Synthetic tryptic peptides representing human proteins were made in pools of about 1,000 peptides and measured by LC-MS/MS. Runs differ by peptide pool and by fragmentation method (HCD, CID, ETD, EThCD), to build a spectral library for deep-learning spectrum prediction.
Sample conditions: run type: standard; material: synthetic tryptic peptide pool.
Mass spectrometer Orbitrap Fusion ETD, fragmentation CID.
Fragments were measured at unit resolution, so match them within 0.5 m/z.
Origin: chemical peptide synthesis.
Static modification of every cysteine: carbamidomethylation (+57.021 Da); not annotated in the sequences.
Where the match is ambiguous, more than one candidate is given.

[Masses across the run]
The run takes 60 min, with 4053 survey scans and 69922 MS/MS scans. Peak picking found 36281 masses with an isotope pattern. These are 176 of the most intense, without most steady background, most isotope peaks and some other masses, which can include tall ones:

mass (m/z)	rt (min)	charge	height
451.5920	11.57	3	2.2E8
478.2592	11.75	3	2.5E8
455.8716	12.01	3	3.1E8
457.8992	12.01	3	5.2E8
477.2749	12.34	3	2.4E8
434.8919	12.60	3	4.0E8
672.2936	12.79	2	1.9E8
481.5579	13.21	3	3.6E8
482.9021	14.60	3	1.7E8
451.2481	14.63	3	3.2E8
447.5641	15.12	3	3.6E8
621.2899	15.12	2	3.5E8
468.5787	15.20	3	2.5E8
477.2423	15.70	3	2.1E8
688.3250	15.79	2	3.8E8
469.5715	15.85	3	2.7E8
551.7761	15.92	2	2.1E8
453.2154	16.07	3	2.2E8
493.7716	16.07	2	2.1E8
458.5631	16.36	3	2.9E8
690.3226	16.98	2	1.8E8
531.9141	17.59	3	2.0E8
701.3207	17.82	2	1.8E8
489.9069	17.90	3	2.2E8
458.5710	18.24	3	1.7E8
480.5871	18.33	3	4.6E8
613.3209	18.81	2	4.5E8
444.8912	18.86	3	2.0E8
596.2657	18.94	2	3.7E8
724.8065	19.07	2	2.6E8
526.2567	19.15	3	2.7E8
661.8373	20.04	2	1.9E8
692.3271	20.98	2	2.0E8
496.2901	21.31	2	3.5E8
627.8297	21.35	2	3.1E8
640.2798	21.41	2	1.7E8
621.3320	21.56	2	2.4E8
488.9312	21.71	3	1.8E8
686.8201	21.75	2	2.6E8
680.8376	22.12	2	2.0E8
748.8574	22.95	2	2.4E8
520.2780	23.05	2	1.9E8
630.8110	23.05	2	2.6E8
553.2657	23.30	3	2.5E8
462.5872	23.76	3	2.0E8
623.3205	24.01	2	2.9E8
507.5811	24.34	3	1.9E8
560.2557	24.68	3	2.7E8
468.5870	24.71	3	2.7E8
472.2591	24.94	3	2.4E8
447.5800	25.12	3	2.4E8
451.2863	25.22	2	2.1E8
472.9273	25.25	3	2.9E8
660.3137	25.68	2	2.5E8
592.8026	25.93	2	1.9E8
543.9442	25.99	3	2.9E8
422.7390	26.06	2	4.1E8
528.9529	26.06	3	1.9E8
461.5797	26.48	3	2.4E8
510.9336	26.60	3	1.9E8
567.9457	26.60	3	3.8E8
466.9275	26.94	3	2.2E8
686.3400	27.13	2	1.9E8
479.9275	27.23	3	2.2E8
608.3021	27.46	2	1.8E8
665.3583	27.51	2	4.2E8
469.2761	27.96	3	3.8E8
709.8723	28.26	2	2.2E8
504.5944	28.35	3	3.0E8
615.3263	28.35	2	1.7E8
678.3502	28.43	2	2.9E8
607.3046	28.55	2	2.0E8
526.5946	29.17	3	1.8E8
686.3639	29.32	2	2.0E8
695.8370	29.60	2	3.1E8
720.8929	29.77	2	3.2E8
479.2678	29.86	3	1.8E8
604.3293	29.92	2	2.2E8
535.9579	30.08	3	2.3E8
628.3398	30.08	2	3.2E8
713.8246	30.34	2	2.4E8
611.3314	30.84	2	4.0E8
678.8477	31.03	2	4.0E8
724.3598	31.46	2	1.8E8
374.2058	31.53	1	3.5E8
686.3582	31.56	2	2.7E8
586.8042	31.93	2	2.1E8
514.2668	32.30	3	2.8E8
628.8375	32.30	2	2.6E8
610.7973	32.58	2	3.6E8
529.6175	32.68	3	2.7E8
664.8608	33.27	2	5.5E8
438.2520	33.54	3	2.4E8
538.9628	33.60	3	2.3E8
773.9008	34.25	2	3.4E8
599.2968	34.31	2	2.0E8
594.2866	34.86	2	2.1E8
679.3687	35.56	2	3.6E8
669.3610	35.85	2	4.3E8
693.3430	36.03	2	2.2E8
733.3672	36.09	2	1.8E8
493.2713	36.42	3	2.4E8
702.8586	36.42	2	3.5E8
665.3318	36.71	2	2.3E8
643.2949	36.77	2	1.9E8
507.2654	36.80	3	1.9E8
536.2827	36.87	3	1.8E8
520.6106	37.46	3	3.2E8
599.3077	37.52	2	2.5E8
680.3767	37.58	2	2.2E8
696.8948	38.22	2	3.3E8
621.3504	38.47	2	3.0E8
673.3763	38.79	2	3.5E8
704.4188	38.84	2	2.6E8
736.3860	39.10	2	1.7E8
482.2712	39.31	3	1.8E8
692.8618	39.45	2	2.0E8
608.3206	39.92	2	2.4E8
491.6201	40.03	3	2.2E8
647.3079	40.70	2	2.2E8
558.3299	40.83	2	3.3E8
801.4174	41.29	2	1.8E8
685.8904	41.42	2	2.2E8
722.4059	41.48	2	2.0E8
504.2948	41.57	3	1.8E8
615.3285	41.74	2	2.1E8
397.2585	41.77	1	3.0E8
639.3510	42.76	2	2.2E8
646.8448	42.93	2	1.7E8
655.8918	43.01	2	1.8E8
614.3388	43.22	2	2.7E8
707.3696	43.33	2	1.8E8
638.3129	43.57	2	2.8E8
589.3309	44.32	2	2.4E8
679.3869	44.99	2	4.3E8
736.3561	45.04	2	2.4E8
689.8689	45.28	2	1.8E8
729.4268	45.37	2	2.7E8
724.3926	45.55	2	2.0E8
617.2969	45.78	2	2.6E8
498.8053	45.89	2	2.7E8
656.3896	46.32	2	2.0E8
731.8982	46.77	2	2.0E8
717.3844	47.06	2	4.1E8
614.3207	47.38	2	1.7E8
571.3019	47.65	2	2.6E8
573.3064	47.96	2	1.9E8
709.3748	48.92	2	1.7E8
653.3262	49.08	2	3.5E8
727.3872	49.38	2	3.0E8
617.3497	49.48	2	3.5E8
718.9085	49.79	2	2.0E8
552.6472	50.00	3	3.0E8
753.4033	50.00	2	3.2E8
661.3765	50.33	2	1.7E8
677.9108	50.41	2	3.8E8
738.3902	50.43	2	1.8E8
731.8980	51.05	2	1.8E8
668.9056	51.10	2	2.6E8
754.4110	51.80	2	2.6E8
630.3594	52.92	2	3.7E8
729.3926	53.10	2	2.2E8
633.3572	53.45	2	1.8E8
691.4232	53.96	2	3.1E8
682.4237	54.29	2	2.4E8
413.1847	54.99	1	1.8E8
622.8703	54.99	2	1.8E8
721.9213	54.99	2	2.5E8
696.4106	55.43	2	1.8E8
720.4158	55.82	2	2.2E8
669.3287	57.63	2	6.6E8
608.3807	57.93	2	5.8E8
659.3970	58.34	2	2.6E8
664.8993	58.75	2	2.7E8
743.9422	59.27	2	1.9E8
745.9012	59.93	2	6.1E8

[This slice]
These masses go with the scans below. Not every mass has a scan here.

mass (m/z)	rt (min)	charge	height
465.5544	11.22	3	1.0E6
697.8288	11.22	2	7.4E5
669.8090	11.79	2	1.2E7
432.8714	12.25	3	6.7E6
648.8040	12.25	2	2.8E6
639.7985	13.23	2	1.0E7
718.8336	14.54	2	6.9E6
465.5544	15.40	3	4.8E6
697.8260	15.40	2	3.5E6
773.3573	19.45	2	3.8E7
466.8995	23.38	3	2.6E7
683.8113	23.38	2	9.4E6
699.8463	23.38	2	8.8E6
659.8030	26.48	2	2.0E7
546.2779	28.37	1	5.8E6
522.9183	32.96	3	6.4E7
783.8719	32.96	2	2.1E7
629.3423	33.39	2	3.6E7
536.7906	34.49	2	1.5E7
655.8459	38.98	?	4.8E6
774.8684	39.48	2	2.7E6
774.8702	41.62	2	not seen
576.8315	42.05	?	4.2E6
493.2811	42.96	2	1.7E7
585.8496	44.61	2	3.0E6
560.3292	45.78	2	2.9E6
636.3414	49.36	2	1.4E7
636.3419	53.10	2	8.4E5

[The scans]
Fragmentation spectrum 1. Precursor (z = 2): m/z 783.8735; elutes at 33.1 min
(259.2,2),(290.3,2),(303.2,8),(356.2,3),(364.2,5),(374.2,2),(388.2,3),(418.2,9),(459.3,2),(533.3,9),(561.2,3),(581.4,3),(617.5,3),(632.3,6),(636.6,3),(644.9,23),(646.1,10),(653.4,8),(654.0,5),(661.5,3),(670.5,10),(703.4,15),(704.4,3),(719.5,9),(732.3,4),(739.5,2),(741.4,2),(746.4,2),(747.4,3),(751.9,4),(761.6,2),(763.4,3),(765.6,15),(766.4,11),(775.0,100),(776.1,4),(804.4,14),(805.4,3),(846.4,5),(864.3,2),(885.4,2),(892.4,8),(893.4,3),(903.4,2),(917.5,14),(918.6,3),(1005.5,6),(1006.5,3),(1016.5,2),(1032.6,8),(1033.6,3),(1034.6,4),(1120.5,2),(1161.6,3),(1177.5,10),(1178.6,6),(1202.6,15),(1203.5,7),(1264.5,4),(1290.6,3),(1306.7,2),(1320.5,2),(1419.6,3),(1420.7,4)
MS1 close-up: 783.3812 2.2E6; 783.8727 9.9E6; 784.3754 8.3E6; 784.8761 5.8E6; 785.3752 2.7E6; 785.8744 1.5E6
Peaks accounted for: {"303.2": "y2 +RK", "418.2": "y3 +D", "533.3": "y4 +D", "703.4": "y6 +GI", "804.4": "y7 +T", "917.5": "y8 +L", "459.3": "y8^2", "1032.6": "y9 +D", "1161.6": "y10 +E", "581.4": "y10^2", "1290.6": "y11 +E", "719.5": "y12^2 +F", "763.4": "b6", "864.3": "b7 +T", "1264.5": "b11", "1419.6": "y12-H2O", "259.2": "b2-H2O", "388.2": "b3-H2O", "632.3": "b5-H2O", "846.4": "b7-H2O", "903.4": "b8-H2O", "1016.5": "b9-H2O", "775.0": "prec-H2O^2", "704.4": "y6 iso1", "805.4": "y7 iso1", "918.6": "y8 iso1", "1033.6": "y9 iso1"}
Proposed peptide: EFEEDLTGIDDRK [secure]

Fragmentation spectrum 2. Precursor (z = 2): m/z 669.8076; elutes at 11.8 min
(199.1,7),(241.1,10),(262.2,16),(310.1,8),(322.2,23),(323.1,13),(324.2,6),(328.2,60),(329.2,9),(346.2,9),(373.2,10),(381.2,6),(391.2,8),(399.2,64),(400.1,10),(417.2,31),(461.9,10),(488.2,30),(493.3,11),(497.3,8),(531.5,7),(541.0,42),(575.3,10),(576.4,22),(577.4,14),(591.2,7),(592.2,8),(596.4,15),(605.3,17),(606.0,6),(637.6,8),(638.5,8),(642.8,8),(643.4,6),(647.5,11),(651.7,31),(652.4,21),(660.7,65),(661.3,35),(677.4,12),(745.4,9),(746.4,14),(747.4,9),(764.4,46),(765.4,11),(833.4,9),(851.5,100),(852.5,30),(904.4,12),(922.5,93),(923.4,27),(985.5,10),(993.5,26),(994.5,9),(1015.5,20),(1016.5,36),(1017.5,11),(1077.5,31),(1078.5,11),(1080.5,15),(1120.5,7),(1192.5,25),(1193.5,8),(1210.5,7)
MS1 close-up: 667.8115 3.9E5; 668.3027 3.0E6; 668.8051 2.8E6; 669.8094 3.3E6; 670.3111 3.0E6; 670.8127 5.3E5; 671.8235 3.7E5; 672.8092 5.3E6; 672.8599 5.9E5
Peaks accounted for: {"262.2": "y2 +DK", "391.2": "y3 +E", "576.4": "y5 +GK", "677.4": "y6 +T", "764.4": "y7 +S", "851.5": "y8 +S", "922.5": "y9 +A", "461.9": "y9^2", "993.5": "y10 +A", "497.3": "y10^2", "1080.5": "y11 +S", "541.0": "y11^2", "605.3": "y12^2 +E", "346.2": "b3 +[Acetyl]-SES", "417.2": "b4 +A", "488.2": "b5 +A", "575.3": "b6 +S", "1077.5": "b11", "1192.5": "b12 +D", "373.2": "y3-H2O", "746.4": "y7-H2O", "833.4": "y8-H2O", "904.4": "y9-H2O", "241.1": "b2-H2O", "328.2": "b3-H2O", "399.2": "b4-H2O", "745.4": "b8-H2O", "660.7": "prec-H2O^2", "400.1": "b4-H2O iso1", "765.4": "y7 iso1", "852.5": "y8 iso1", "923.4": "y9 iso1", "994.5": "y10 iso1", "1078.5": "b11 iso1", "1193.5": "b12 iso1"}
Proposed peptide: [Acetyl]-SESAASSTGKEDK [probable]

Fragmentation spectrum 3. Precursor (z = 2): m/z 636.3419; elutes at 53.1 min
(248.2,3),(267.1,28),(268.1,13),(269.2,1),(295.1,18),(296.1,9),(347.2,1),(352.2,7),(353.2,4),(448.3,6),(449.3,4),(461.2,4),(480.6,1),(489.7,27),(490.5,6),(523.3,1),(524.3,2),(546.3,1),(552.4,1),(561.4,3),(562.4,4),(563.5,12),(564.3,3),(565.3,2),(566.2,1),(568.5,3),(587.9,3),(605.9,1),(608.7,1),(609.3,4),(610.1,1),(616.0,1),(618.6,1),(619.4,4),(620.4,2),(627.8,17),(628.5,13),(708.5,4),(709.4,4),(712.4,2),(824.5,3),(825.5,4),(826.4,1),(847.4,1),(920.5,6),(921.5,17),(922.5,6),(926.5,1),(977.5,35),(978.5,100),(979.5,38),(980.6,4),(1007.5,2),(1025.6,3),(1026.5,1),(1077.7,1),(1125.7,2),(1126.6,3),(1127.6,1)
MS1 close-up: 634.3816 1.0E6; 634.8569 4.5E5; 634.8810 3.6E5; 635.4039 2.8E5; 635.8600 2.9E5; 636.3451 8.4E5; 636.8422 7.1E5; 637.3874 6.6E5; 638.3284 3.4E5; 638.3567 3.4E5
Peaks accounted for: {"248.2": "y2 +TK", "347.2": "y3 +V", "448.3": "y4 +T", "561.4": "y5 +I", "708.5": "y6 +F", "920.5": "y8 +PD", "977.5": "y9 +G", "489.7": "y9^2", "295.1": "b2 +FF", "352.2": "b3 +G", "449.3": "b4 +P", "564.3": "b5 +D", "824.5": "b7 +FI", "1125.7": "b10 +TVT", "546.3": "b5-H2O", "1007.5": "b9-NH3", "267.1": "a2"}
Proposed peptide: FFGPDFITVTK [secure]

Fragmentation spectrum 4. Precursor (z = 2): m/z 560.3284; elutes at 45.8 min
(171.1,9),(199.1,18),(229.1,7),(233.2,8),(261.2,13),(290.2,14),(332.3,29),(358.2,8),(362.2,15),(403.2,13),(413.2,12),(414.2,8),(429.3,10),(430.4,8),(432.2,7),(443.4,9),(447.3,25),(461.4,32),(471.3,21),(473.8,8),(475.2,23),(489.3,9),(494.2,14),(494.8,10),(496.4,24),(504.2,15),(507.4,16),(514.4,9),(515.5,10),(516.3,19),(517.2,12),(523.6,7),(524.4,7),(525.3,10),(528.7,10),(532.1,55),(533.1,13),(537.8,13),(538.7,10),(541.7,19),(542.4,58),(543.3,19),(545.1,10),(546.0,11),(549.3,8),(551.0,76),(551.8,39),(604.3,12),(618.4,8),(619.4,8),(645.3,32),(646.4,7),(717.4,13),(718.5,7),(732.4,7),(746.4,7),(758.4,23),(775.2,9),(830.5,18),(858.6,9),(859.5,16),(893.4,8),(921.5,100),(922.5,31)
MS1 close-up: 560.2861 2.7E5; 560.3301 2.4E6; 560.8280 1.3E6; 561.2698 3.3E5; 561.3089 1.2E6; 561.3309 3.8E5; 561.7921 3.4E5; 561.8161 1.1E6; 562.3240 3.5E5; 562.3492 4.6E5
Peaks accounted for: {"290.2": "y2 +DR", "403.2": "y3 +L", "516.3": "y4 +I", "645.3": "y5 +E", "758.4": "y6 +I", "921.5": "y7 +Y", "461.4": "y7^2", "199.1": "b2 +VV", "362.2": "b3 +Y", "475.2": "b4 +I", "604.3": "b5 +E", "717.4": "b6 +I", "830.5": "b7 +L", "171.1": "a2", "447.3": "a4", "551.0": "prec-H2O^2", "646.4": "y5 iso1", "718.5": "b6 iso1", "922.5": "y7 iso1"}
Proposed peptide: VVYIEILDR [secure]

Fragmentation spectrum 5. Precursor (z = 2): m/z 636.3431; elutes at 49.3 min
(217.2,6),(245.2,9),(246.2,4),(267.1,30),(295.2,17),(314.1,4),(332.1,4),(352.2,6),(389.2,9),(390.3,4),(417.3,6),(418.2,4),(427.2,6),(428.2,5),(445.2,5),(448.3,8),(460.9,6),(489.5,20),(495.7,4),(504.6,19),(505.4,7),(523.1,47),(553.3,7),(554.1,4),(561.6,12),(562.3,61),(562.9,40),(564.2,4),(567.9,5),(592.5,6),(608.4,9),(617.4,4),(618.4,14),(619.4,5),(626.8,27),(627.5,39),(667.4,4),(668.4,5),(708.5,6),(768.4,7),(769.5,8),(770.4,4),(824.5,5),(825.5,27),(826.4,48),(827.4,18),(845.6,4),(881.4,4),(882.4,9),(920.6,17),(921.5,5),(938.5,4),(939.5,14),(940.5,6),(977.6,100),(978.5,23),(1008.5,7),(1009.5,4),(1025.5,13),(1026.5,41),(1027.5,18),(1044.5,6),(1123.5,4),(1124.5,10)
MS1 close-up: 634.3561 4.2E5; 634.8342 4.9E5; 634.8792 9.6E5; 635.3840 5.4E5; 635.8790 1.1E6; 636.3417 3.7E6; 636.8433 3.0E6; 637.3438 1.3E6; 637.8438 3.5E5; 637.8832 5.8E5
Same precursor as scan 3, but 4 min earlier. The peaks in common include that scan's b5, b7, y4, y5, y6, y8, y9 and y9^2.
Peaks accounted for: {"448.3": "y4", "561.6": "y5 +I", "708.5": "y6 +F", "920.6": "y8 +PD", "460.9": "y8^2", "977.6": "y9 +G", "489.5": "y9^2", "1124.5": "y10 +F", "562.9": "y10^2", "295.2": "b2 +FF", "352.2": "b3 +G", "564.2": "b5 +PD", "824.5": "b7 +FI", "267.1": "a2", "627.5": "prec-H2O^2", "921.5": "y8 iso1", "978.5": "y9 iso1"}
Proposed peptide: FFGPDFITVTK [probable]; FFGPDFITTVK [outside chance]

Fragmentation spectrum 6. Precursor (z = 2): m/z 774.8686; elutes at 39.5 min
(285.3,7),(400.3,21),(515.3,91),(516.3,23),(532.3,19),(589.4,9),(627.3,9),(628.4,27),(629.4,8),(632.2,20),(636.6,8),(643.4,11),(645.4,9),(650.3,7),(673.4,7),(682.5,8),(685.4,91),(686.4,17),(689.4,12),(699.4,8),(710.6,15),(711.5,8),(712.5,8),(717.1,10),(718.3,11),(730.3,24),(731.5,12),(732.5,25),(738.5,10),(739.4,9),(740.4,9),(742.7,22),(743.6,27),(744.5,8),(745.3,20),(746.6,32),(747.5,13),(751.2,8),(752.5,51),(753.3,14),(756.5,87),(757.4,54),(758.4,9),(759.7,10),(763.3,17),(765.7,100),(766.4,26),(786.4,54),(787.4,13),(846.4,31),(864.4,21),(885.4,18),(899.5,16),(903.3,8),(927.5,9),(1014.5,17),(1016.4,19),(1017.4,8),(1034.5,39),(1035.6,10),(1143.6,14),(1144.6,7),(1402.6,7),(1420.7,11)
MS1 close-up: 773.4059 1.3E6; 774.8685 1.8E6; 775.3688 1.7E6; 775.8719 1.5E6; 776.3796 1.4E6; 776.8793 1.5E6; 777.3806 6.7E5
Peaks accounted for: no ion series assigned
Proposed peptide: unidentified

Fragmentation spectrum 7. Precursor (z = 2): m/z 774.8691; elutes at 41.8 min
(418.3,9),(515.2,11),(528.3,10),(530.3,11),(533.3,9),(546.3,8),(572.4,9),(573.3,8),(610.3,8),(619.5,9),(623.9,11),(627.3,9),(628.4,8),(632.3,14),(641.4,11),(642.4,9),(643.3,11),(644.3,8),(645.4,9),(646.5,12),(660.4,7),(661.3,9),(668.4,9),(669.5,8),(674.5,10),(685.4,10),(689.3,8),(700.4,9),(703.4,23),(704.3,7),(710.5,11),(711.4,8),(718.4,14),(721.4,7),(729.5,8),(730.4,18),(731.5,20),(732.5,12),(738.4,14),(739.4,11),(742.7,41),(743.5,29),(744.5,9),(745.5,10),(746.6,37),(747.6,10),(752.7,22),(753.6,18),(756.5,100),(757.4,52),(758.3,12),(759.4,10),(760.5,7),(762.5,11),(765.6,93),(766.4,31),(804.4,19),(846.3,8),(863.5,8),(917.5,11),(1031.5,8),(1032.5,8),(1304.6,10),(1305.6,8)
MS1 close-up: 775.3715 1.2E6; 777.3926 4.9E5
Compared with scan 1, the neutral mass is about 18.01 Da lighter. Shared peaks include that scan's y3, y4, y6, y7, y8 and y9. Shifted by that mass, divided by the ion's charge: that scan's b6 to 745.5, b7 to 846.3, y10^2 to 572.4, y12^2 to 710.5.
Peaks accounted for: {"418.3": "y3 +DRK", "533.3": "y4 +D", "646.5": "y5 +I", "703.4": "y6 +G", "804.4": "y7 +T", "917.5": "y8 +L", "1032.5": "y9 +D", "572.4": "y10^2 +E[Dehydrated]", "710.5": "y12^2 +FE", "632.3": "b5", "745.5": "b6 +L", "846.3": "b7 +T", "685.4": "y6-H2O", "765.6": "prec-H2O^2", "704.3": "y6 iso1"}
Proposed peptide: EFEE[Dehydrated]DLTGIDDRK [uncertain]; EFEED[Dehydrated]LTGIDDRK [outside chance]; EFE[Dehydrated]EDLTGIDDRK [outside chance]; E[Dehydrated]FEEDLTGIDDRK [outside chance]

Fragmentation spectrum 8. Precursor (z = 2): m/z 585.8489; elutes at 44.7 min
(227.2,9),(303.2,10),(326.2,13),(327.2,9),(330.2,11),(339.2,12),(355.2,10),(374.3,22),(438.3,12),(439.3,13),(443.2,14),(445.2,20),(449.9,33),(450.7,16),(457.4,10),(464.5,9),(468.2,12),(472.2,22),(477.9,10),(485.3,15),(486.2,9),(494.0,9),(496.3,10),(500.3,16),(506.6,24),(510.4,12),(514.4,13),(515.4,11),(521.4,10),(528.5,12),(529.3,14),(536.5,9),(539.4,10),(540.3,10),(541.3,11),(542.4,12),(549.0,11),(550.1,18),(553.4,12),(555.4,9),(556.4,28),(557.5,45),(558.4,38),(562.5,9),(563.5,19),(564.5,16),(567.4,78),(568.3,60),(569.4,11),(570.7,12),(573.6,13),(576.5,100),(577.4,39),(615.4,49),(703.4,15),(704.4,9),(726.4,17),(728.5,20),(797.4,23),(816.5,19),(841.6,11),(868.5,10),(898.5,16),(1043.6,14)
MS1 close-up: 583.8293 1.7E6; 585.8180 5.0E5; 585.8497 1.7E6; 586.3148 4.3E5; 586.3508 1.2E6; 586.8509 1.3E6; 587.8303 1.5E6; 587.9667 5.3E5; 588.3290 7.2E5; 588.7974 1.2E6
Peaks accounted for: {"303.2": "y2 +QR", "374.3": "y3 +A", "445.2": "y4 +A", "558.4": "y5 +L", "615.4": "y6 +G", "728.5": "y7 +L", "841.6": "y8 +L", "477.9": "y9^2 +L", "542.4": "y10^2 +E", "330.2": "b3 +SEL", "443.2": "b4 +L", "556.4": "b5 +L", "726.4": "b7 +GL", "797.4": "b8 +A", "868.5": "b9 +A", "541.3": "y5-NH3", "576.5": "prec-H2O^2"}
Proposed peptide: SELLLGLAAQR [secure]

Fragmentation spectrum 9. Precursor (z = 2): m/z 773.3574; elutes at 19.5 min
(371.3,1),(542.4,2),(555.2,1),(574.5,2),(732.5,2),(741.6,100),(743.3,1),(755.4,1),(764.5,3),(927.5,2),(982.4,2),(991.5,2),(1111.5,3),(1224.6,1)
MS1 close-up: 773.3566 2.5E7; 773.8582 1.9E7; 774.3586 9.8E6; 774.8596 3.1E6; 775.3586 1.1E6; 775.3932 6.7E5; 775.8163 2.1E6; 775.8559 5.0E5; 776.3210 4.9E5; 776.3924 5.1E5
Peaks accounted for: {"555.2": "b5", "982.4": "b9", "1111.5": "b10 +E", "1224.6": "b11 +I", "764.5": "prec-H2O^2"}
Proposed peptide: ET[Dehydrated]GERPSNEEIM[Oxidation]R [outside chance]; ETGE[Dehydrated]RPSNEEIM[Oxidation]R [outside chance]; E[Dehydrated]TGERPSNEEIM[Oxidation]R [outside chance]

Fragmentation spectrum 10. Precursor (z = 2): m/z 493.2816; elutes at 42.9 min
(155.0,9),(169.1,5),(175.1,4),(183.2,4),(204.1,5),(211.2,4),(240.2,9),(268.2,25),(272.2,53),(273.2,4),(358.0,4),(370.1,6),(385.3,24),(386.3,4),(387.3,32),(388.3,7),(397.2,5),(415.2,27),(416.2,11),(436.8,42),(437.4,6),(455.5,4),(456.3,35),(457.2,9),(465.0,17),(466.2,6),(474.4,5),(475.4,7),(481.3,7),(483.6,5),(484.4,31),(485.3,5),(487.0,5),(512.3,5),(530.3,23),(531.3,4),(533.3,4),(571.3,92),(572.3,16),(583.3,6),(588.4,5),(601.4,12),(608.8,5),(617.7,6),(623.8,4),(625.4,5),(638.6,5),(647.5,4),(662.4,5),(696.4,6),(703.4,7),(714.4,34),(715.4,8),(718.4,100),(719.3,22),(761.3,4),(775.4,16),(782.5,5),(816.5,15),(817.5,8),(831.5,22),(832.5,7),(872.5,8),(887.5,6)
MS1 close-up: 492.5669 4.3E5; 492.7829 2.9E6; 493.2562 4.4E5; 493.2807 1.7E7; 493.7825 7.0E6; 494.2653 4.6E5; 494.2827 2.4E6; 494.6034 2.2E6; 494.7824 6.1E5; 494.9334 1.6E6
Peaks accounted for: {"175.1": "y1 +R", "272.2": "y2 +P", "385.3": "y3 +L", "456.3": "y4 +A", "571.3": "y5 +D", "718.4": "y6 +F", "831.5": "y7 +L", "465.0": "y8^2 +P", "155.0": "b2 +GP", "268.2": "b3 +L", "415.2": "b4 +F", "530.3": "b5 +D", "601.4": "b6 +A", "714.4": "b7 +L", "397.2": "b4-H2O", "512.3": "b5-H2O", "583.3": "b6-H2O", "696.4": "b7-H2O", "240.2": "a3", "484.4": "prec-H2O^2", "386.3": "y3 iso1", "457.2": "y4 iso1", "531.3": "b5 iso1", "572.3": "y5 iso1", "715.4": "b7 iso1", "719.3": "y6 iso1", "832.5": "y7 iso1"}
Proposed peptide: GPLFDALPR [secure]

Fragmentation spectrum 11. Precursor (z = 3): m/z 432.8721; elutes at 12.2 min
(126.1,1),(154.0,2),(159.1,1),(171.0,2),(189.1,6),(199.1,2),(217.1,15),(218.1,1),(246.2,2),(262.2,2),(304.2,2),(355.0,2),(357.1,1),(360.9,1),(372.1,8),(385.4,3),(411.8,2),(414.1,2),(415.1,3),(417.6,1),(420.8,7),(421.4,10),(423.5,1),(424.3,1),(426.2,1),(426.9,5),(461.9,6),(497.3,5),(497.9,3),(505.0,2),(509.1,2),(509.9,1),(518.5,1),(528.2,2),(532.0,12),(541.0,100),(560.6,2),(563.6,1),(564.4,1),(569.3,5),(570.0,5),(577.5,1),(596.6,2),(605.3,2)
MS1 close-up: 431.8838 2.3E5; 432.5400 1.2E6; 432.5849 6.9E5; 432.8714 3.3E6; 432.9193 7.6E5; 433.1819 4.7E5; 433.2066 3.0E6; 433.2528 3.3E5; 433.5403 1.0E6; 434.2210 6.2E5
Compared with scan 2, this peptide measures about 42.01 Da lighter. Shared peaks include that scan's y2, y9^2, y10^2 and y11^2.
Peaks accounted for: {"262.2": "y2 +DK", "461.9": "y9^2", "497.3": "y10^2 +A", "541.0": "y11^2 +S", "217.1": "b2 +SE", "532.0": "y11-H2O^2", "199.1": "b2-H2O", "189.1": "a2"}
Proposed peptide: SESAASSTGKEDK [secure]

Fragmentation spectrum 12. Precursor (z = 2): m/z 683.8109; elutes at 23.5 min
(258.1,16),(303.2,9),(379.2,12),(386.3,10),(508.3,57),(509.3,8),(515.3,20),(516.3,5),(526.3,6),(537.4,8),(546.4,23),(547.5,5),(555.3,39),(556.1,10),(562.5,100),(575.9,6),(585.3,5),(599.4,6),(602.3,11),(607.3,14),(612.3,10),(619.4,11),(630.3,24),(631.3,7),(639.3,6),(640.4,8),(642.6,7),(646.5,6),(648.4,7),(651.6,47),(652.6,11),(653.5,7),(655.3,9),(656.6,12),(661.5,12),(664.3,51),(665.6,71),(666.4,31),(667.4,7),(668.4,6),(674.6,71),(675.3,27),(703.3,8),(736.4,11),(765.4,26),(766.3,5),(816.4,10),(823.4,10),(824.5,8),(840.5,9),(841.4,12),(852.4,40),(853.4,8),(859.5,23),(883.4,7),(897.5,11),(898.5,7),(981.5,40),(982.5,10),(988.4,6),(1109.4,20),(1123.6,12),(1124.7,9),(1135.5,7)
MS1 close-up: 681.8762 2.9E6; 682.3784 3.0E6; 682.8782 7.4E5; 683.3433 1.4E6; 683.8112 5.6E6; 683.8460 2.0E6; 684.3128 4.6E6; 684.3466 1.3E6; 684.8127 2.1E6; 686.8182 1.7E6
Peaks accounted for: {"379.2": "y3 +M[Oxidation]GR", "508.3": "y4 +E", "607.3": "y5 +V", "664.3": "y6 +G", "765.4": "y7 +T", "852.4": "y8 +S", "981.5": "y9 +E", "1109.4": "y10 +Q", "555.3": "y10^2", "648.4": "y11^2 +W", "258.1": "b2 +AW", "386.3": "b3 +Q", "515.3": "b4 +E", "602.3": "b5 +S", "703.3": "b6 +T", "859.5": "b8 +GV", "988.4": "b9 +E", "1135.5": "b10 +M[Oxidation]", "646.5": "y6-H2O", "546.4": "y10-H2O^2", "639.3": "y11-H2O^2", "585.3": "b5-NH3", "841.4": "b8-H2O", "674.6": "prec-H2O^2", "509.3": "y4 iso1", "516.3": "b4 iso1", "766.3": "y7 iso1", "853.4": "y8 iso1", "982.5": "y9 iso1"}
Proposed peptide: AWQESTGVEM[Oxidation]GR [secure]

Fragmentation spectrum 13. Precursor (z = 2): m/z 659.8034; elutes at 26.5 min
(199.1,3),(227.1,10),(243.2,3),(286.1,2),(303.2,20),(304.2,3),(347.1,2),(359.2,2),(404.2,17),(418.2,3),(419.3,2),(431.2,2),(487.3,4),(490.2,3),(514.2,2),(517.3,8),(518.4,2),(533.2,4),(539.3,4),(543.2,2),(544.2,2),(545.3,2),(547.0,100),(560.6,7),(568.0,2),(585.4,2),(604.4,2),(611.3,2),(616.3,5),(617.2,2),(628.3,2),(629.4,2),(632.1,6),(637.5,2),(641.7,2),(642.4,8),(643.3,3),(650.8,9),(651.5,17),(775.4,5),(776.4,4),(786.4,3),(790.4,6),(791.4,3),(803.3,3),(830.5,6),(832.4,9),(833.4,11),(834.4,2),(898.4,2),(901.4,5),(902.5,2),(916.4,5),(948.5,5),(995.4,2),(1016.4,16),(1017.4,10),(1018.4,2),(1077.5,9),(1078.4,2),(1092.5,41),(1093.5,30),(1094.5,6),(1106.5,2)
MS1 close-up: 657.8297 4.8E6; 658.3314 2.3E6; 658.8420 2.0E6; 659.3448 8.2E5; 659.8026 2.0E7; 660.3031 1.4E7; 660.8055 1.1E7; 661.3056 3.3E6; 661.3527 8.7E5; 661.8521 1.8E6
Peaks accounted for: {"303.2": "y2 +QR", "418.2": "y3 +D", "533.2": "y4 +D", "775.4": "y6 +LE", "832.4": "y7 +G", "995.4": "y8 +Y", "1092.5": "y9 +P", "547.0": "y9^2", "227.1": "b2 +PE", "487.3": "b4 +PY", "544.2": "b5 +G", "786.4": "b7 +LE", "901.4": "b8 +D", "1016.4": "b9 +D", "286.1": "y2-NH3", "199.1": "a2", "629.4": "a6", "650.8": "prec-H2O^2", "902.5": "b8 iso1", "1017.4": "b9 iso1", "1093.5": "y9 iso1"}
Proposed peptide: PEPYGLEDDQR [secure]

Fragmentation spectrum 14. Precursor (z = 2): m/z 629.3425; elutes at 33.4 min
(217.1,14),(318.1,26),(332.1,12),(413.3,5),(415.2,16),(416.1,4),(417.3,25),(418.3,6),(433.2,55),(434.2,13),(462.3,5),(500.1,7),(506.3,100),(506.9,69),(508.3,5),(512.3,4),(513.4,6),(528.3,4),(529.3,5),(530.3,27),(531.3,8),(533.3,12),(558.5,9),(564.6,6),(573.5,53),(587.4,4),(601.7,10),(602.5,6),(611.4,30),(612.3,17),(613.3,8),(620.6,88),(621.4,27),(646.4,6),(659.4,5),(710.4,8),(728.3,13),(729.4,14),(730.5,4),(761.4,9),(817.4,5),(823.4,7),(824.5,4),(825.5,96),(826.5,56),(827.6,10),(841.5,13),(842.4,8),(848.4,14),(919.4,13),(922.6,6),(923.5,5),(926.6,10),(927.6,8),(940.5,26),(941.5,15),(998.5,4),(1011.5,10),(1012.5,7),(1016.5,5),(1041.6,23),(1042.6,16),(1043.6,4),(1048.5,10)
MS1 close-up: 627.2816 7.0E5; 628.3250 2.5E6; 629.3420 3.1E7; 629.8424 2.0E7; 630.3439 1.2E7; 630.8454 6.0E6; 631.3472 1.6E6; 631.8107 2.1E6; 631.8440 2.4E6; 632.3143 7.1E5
Peaks accounted for: {"318.1": "y3 +GNK", "417.3": "y4 +V", "530.3": "y5 +L", "825.5": "y8 +PVV", "413.3": "y8^2", "926.6": "y9 +T", "1041.6": "y10 +D", "217.1": "b2 +TD", "332.1": "b3 +D", "433.2": "b4 +T", "728.3": "b7 +PVV", "841.5": "b8 +L", "940.5": "b9 +V", "513.4": "y5-NH3", "415.2": "b4-H2O", "710.4": "b7-H2O", "823.4": "b8-H2O", "922.6": "b9-H2O", "620.6": "prec-H2O^2", "418.3": "y4 iso1", "434.2": "b4 iso1", "531.3": "y5 iso1", "824.5": "b8-H2O iso1", "826.5": "y8 iso1", "842.4": "b8 iso1", "941.5": "b9 iso1", "1042.6": "y10 iso1"}
Proposed peptide: TDDTPVVLVGNK [secure]

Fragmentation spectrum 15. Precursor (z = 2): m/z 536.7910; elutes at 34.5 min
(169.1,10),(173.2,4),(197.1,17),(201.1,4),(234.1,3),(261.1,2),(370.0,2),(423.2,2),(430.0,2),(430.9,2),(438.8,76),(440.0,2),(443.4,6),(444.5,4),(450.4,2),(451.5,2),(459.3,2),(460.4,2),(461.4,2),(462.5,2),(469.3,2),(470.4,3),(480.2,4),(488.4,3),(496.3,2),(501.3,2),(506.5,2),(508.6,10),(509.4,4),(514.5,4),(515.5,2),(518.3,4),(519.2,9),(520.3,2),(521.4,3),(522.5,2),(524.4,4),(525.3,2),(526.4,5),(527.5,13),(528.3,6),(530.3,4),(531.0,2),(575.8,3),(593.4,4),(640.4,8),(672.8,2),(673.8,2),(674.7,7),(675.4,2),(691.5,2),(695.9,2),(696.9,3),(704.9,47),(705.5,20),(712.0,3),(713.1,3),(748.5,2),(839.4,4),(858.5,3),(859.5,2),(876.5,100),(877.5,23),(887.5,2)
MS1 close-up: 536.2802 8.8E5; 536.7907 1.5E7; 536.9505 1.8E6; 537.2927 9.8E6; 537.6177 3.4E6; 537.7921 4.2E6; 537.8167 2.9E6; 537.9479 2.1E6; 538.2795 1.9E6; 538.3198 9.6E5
Peaks accounted for: no ion series assigned
Proposed peptide: none found

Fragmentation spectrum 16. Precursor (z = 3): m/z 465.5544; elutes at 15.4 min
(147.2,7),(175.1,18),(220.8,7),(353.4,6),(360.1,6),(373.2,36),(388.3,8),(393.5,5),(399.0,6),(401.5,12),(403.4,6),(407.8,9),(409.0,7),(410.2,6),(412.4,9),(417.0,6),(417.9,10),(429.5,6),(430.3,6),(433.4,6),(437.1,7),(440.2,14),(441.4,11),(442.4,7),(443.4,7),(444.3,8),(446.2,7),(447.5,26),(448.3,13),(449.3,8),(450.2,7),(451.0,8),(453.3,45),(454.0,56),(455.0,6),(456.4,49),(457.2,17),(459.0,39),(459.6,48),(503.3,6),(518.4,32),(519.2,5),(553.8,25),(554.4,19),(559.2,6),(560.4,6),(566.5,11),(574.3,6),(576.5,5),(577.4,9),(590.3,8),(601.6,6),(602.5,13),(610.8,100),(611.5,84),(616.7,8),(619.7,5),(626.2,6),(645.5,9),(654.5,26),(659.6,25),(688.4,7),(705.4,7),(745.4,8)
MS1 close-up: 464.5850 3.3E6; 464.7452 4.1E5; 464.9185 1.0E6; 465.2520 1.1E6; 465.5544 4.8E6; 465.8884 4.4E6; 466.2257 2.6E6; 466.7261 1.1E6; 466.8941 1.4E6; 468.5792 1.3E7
Peaks accounted for: {"388.3": "y3 +LQK", "503.3": "y4 +D", "590.3": "y5 +S", "705.4": "y6 +D", "353.4": "y6^2", "518.4": "y9^2 +SDK", "553.8": "y10^2 +A", "610.8": "y11^2 +N", "407.8": "y11^3", "654.5": "y12^2 +S", "175.1": "b2 +SS", "360.1": "b4 +NA", "403.4": "b8^2", "645.5": "y12-H2O^2", "459.6": "prec-H2O^3"}
Proposed peptide: SSNASDKDSDLQK [secure]

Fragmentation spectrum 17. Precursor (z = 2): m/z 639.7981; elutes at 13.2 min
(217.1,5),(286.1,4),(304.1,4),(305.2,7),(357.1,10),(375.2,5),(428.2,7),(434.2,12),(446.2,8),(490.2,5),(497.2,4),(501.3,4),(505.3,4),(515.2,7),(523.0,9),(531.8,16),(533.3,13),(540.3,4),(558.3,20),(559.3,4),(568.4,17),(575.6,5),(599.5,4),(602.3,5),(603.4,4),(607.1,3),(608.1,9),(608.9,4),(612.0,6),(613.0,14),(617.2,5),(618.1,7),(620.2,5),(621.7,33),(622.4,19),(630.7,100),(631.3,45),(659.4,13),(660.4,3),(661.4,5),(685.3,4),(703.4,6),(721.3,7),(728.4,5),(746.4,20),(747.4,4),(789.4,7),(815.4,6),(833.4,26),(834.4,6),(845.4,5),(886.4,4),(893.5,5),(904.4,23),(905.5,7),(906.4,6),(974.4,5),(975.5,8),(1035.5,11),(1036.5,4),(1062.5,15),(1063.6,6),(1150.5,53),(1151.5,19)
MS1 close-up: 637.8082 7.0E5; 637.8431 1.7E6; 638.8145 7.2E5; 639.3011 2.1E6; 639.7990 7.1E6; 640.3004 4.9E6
Peaks accounted for: no ion series assigned
Proposed peptide: unknown

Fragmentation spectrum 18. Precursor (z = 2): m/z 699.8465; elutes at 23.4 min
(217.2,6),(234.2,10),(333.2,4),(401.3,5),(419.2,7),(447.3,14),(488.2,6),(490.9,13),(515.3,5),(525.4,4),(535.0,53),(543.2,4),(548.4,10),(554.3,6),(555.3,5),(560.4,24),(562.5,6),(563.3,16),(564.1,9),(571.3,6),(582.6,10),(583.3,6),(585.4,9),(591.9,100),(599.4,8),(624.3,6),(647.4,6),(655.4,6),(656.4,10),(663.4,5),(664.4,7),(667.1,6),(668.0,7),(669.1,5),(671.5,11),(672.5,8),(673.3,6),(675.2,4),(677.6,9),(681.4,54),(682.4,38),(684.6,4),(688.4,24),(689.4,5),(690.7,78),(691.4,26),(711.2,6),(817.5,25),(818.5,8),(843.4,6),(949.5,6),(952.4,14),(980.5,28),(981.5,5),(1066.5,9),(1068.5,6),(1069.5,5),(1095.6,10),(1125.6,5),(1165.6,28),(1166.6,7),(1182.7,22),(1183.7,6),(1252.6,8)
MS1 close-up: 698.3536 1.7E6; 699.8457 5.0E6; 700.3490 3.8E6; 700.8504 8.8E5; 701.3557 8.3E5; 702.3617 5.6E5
Peaks accounted for: {"234.2": "y2 +SK", "333.2": "y3 +V", "447.3": "y4 +N", "560.4": "y5 +L", "688.4": "y6 +K", "817.5": "y7 +E", "980.5": "y8 +Y", "490.9": "y8^2", "1095.6": "y9 +D", "548.4": "y9^2", "1182.7": "y10 +S", "591.9": "y10^2", "656.4": "y11^2 +E", "419.2": "b4", "711.2": "b6 +YE", "952.4": "b8 +KL", "1066.5": "b9 +N", "1165.6": "b10 +V", "1252.6": "b11 +S", "671.5": "y6-NH3", "401.3": "b4-H2O", "554.3": "a5", "690.7": "prec-H2O^2", "689.4": "y6 iso1", "818.5": "y7 iso1", "981.5": "y8 iso1", "1166.6": "b10 iso1", "1183.7": "y10 iso1"}
Proposed peptide: SESDYEKLNVSK [secure]

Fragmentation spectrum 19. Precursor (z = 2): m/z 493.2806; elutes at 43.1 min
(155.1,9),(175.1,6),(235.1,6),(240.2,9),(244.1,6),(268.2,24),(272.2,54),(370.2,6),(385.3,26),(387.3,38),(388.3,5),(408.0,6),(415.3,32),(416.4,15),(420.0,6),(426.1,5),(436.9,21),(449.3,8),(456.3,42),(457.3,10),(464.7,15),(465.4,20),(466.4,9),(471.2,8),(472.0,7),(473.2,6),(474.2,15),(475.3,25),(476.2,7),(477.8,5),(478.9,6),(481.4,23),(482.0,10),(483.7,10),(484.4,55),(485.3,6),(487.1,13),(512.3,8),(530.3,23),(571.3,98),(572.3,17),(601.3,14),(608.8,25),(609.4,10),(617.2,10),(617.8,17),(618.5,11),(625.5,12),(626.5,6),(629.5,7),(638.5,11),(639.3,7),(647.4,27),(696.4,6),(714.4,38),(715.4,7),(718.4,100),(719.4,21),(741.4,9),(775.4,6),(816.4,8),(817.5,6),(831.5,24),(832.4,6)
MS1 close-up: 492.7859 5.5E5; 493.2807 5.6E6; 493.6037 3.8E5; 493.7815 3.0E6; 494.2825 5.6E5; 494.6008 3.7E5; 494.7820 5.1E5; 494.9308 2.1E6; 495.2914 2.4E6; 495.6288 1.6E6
Same precursor as scan 10 and at about the same time. Recurring here: that scan's y1, y2, y3, y4, y5, y6, y7 and y8^2.
Peaks accounted for: {"175.1": "y1 +R", "272.2": "y2 +P", "385.3": "y3 +L", "456.3": "y4 +A", "571.3": "y5 +D", "718.4": "y6 +F", "831.5": "y7 +L", "464.7": "y8^2 +P", "155.1": "b2 +GP", "268.2": "b3 +L", "415.3": "b4 +F", "530.3": "b5 +D", "601.3": "b6 +A", "714.4": "b7 +L", "512.3": "b5-H2O", "696.4": "b7-H2O", "240.2": "a3", "484.4": "prec-H2O^2", "457.3": "y4 iso1", "572.3": "y5 iso1", "715.4": "b7 iso1", "719.4": "y6 iso1", "832.4": "y7 iso1"}
Proposed peptide: GPLFDALPR [secure]

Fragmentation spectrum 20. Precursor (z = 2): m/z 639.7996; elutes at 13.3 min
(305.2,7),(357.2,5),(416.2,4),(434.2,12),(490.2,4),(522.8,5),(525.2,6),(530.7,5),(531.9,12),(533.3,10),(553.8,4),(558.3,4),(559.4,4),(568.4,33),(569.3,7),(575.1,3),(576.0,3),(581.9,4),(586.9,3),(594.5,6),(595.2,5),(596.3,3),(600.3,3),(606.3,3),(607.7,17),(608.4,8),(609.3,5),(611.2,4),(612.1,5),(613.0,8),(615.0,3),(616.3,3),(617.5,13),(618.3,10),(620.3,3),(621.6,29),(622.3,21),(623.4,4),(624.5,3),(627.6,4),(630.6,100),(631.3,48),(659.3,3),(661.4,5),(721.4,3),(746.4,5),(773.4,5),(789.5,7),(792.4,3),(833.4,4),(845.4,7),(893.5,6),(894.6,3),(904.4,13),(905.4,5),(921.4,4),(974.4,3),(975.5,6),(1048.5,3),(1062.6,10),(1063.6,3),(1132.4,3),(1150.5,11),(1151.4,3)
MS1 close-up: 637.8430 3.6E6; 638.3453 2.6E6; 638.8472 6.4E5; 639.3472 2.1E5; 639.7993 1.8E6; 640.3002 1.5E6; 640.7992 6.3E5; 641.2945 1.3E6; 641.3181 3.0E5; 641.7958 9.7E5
Peaks accounted for: no ion series assigned
Proposed peptide: no peptide assigned

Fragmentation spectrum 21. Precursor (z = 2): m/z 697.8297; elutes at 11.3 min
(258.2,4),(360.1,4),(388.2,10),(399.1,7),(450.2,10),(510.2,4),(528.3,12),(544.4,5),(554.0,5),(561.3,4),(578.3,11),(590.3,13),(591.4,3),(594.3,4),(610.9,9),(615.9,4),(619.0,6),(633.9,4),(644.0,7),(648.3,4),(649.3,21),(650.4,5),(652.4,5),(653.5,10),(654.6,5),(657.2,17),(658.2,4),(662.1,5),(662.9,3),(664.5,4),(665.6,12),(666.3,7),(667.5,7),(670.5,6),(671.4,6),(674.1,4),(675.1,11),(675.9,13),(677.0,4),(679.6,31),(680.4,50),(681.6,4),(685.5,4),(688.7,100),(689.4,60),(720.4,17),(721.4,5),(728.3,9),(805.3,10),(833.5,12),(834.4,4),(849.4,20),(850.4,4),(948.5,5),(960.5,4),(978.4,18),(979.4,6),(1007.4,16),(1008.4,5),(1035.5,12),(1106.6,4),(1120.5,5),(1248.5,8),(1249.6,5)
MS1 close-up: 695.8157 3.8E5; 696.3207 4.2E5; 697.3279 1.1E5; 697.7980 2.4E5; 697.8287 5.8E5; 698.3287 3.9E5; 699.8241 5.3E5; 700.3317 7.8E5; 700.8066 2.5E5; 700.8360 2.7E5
The same neutral mass as scan 16, in a different charge state, but 4 min earlier. Recurring here: scan 16's b4, y3, y5 and y11^2.
Peaks accounted for: {"388.2": "y3 +LQK", "590.3": "y5 +SD", "833.5": "y7 +KD", "948.5": "y8 +D", "1035.5": "y9 +S", "1106.6": "y10 +A", "610.9": "y11^2 +N", "360.1": "b4", "805.3": "b8", "1007.4": "b10 +SD", "1120.5": "b11 +L", "1248.5": "b12 +Q", "258.2": "y2-NH3", "688.7": "prec-H2O^2", "591.4": "y5 iso1", "834.4": "y7 iso1", "1008.4": "b10 iso1", "1249.6": "b12 iso1"}
Proposed peptide: SSNASDKDSDLQK [secure]

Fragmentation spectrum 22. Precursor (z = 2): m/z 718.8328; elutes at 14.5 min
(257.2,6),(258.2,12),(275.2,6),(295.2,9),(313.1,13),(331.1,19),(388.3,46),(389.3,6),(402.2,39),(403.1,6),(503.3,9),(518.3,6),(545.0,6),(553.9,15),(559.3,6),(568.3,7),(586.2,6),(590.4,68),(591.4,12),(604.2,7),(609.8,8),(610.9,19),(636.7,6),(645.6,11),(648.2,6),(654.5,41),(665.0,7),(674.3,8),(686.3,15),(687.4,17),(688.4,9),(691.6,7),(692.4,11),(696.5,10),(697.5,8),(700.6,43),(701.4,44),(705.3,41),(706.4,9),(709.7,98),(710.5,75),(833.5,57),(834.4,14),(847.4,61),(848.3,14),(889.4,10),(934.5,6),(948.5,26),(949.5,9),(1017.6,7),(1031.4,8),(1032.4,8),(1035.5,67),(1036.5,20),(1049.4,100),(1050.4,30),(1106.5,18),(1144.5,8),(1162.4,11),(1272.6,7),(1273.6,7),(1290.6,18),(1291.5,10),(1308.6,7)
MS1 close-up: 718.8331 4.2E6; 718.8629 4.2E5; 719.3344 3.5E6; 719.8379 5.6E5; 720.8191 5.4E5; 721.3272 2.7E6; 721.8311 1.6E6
Relative to scan 21, this peptide measures about 42.01 Da heavier. The peaks in common include scan 21's y3, y5, y7, y8, y9, y10 and y11^2. Moved by the same mass: scan 21's b4 to 402.2, b8 to 847.4, b10 to 1049.4, b11 to 1162.4, b12 to 1290.6.
Peaks accounted for: {"275.2": "y2 +QK", "388.3": "y3 +L", "503.3": "y4 +D", "590.4": "y5 +S", "705.3": "y6 +D", "833.5": "y7 +K", "948.5": "y8 +D", "1035.5": "y9 +S", "518.3": "y9^2", "1106.5": "y10 +A", "553.9": "y10^2", "610.9": "y11^2 +N", "654.5": "y12^2 +S", "331.1": "b3 +[Acetyl]-SSN", "402.2": "b4 +A", "604.2": "b6 +SD", "847.4": "b8 +KD", "934.5": "b9 +S", "1049.4": "b10 +D", "1162.4": "b11 +L", "1290.6": "b12 +Q", "257.2": "y2-H2O", "258.2": "y2-NH3", "687.4": "y6-H2O", "1017.6": "y9-H2O", "313.1": "b3-H2O", "586.2": "b6-H2O", "1031.4": "b10-H2O", "1144.5": "b11-H2O", "1272.6": "b12-H2O", "1273.6": "b12-NH3", "709.7": "prec-H2O^2", "389.3": "y3 iso1", "403.1": "b4 iso1", "591.4": "y5 iso1", "688.4": "y6-H2O iso1", "706.4": "y6 iso1", "834.4": "y7 iso1", "848.3": "b8 iso1", "949.5": "y8 iso1", "1036.5": "y9 iso1", "1050.4": "b10 iso1", "1291.5": "b12 iso1"}
Proposed peptide: [Acetyl]-SSNASDKDSDLQK [probable]

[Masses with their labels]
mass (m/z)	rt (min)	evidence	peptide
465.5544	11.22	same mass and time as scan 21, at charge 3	SSNASDKDSDLQK
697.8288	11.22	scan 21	SSNASDKDSDLQK
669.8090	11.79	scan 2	[Acetyl]-SESAASSTGKEDK
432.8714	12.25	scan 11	SESAASSTGKEDK
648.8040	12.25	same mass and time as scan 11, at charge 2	SESAASSTGKEDK
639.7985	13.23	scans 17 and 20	unassigned
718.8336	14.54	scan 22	[Acetyl]-SSNASDKDSDLQK
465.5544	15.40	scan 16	SSNASDKDSDLQK
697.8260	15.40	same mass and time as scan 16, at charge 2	SSNASDKDSDLQK
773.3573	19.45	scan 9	ET[Dehydrated]GERPSNEEIM[Oxidation]R (only a guess)
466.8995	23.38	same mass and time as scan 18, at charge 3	SESDYEKLNVSK
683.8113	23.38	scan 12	AWQESTGVEM[Oxidation]GR
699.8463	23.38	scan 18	SESDYEKLNVSK
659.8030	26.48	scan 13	PEPYGLEDDQR
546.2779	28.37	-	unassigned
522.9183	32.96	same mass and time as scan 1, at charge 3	EFEEDLTGIDDRK
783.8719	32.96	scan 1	EFEEDLTGIDDRK
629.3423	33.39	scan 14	TDDTPVVLVGNK
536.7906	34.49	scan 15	unassigned
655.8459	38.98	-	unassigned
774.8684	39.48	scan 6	unassigned
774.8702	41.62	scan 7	EFEE[Dehydrated]DLTGIDDRK (site uncertain)
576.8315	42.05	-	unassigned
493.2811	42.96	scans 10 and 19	GPLFDALPR
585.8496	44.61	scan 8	SELLLGLAAQR
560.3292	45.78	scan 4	VVYIEILDR
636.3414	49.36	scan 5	FFGPDFITVTK
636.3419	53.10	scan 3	FFGPDFITVTK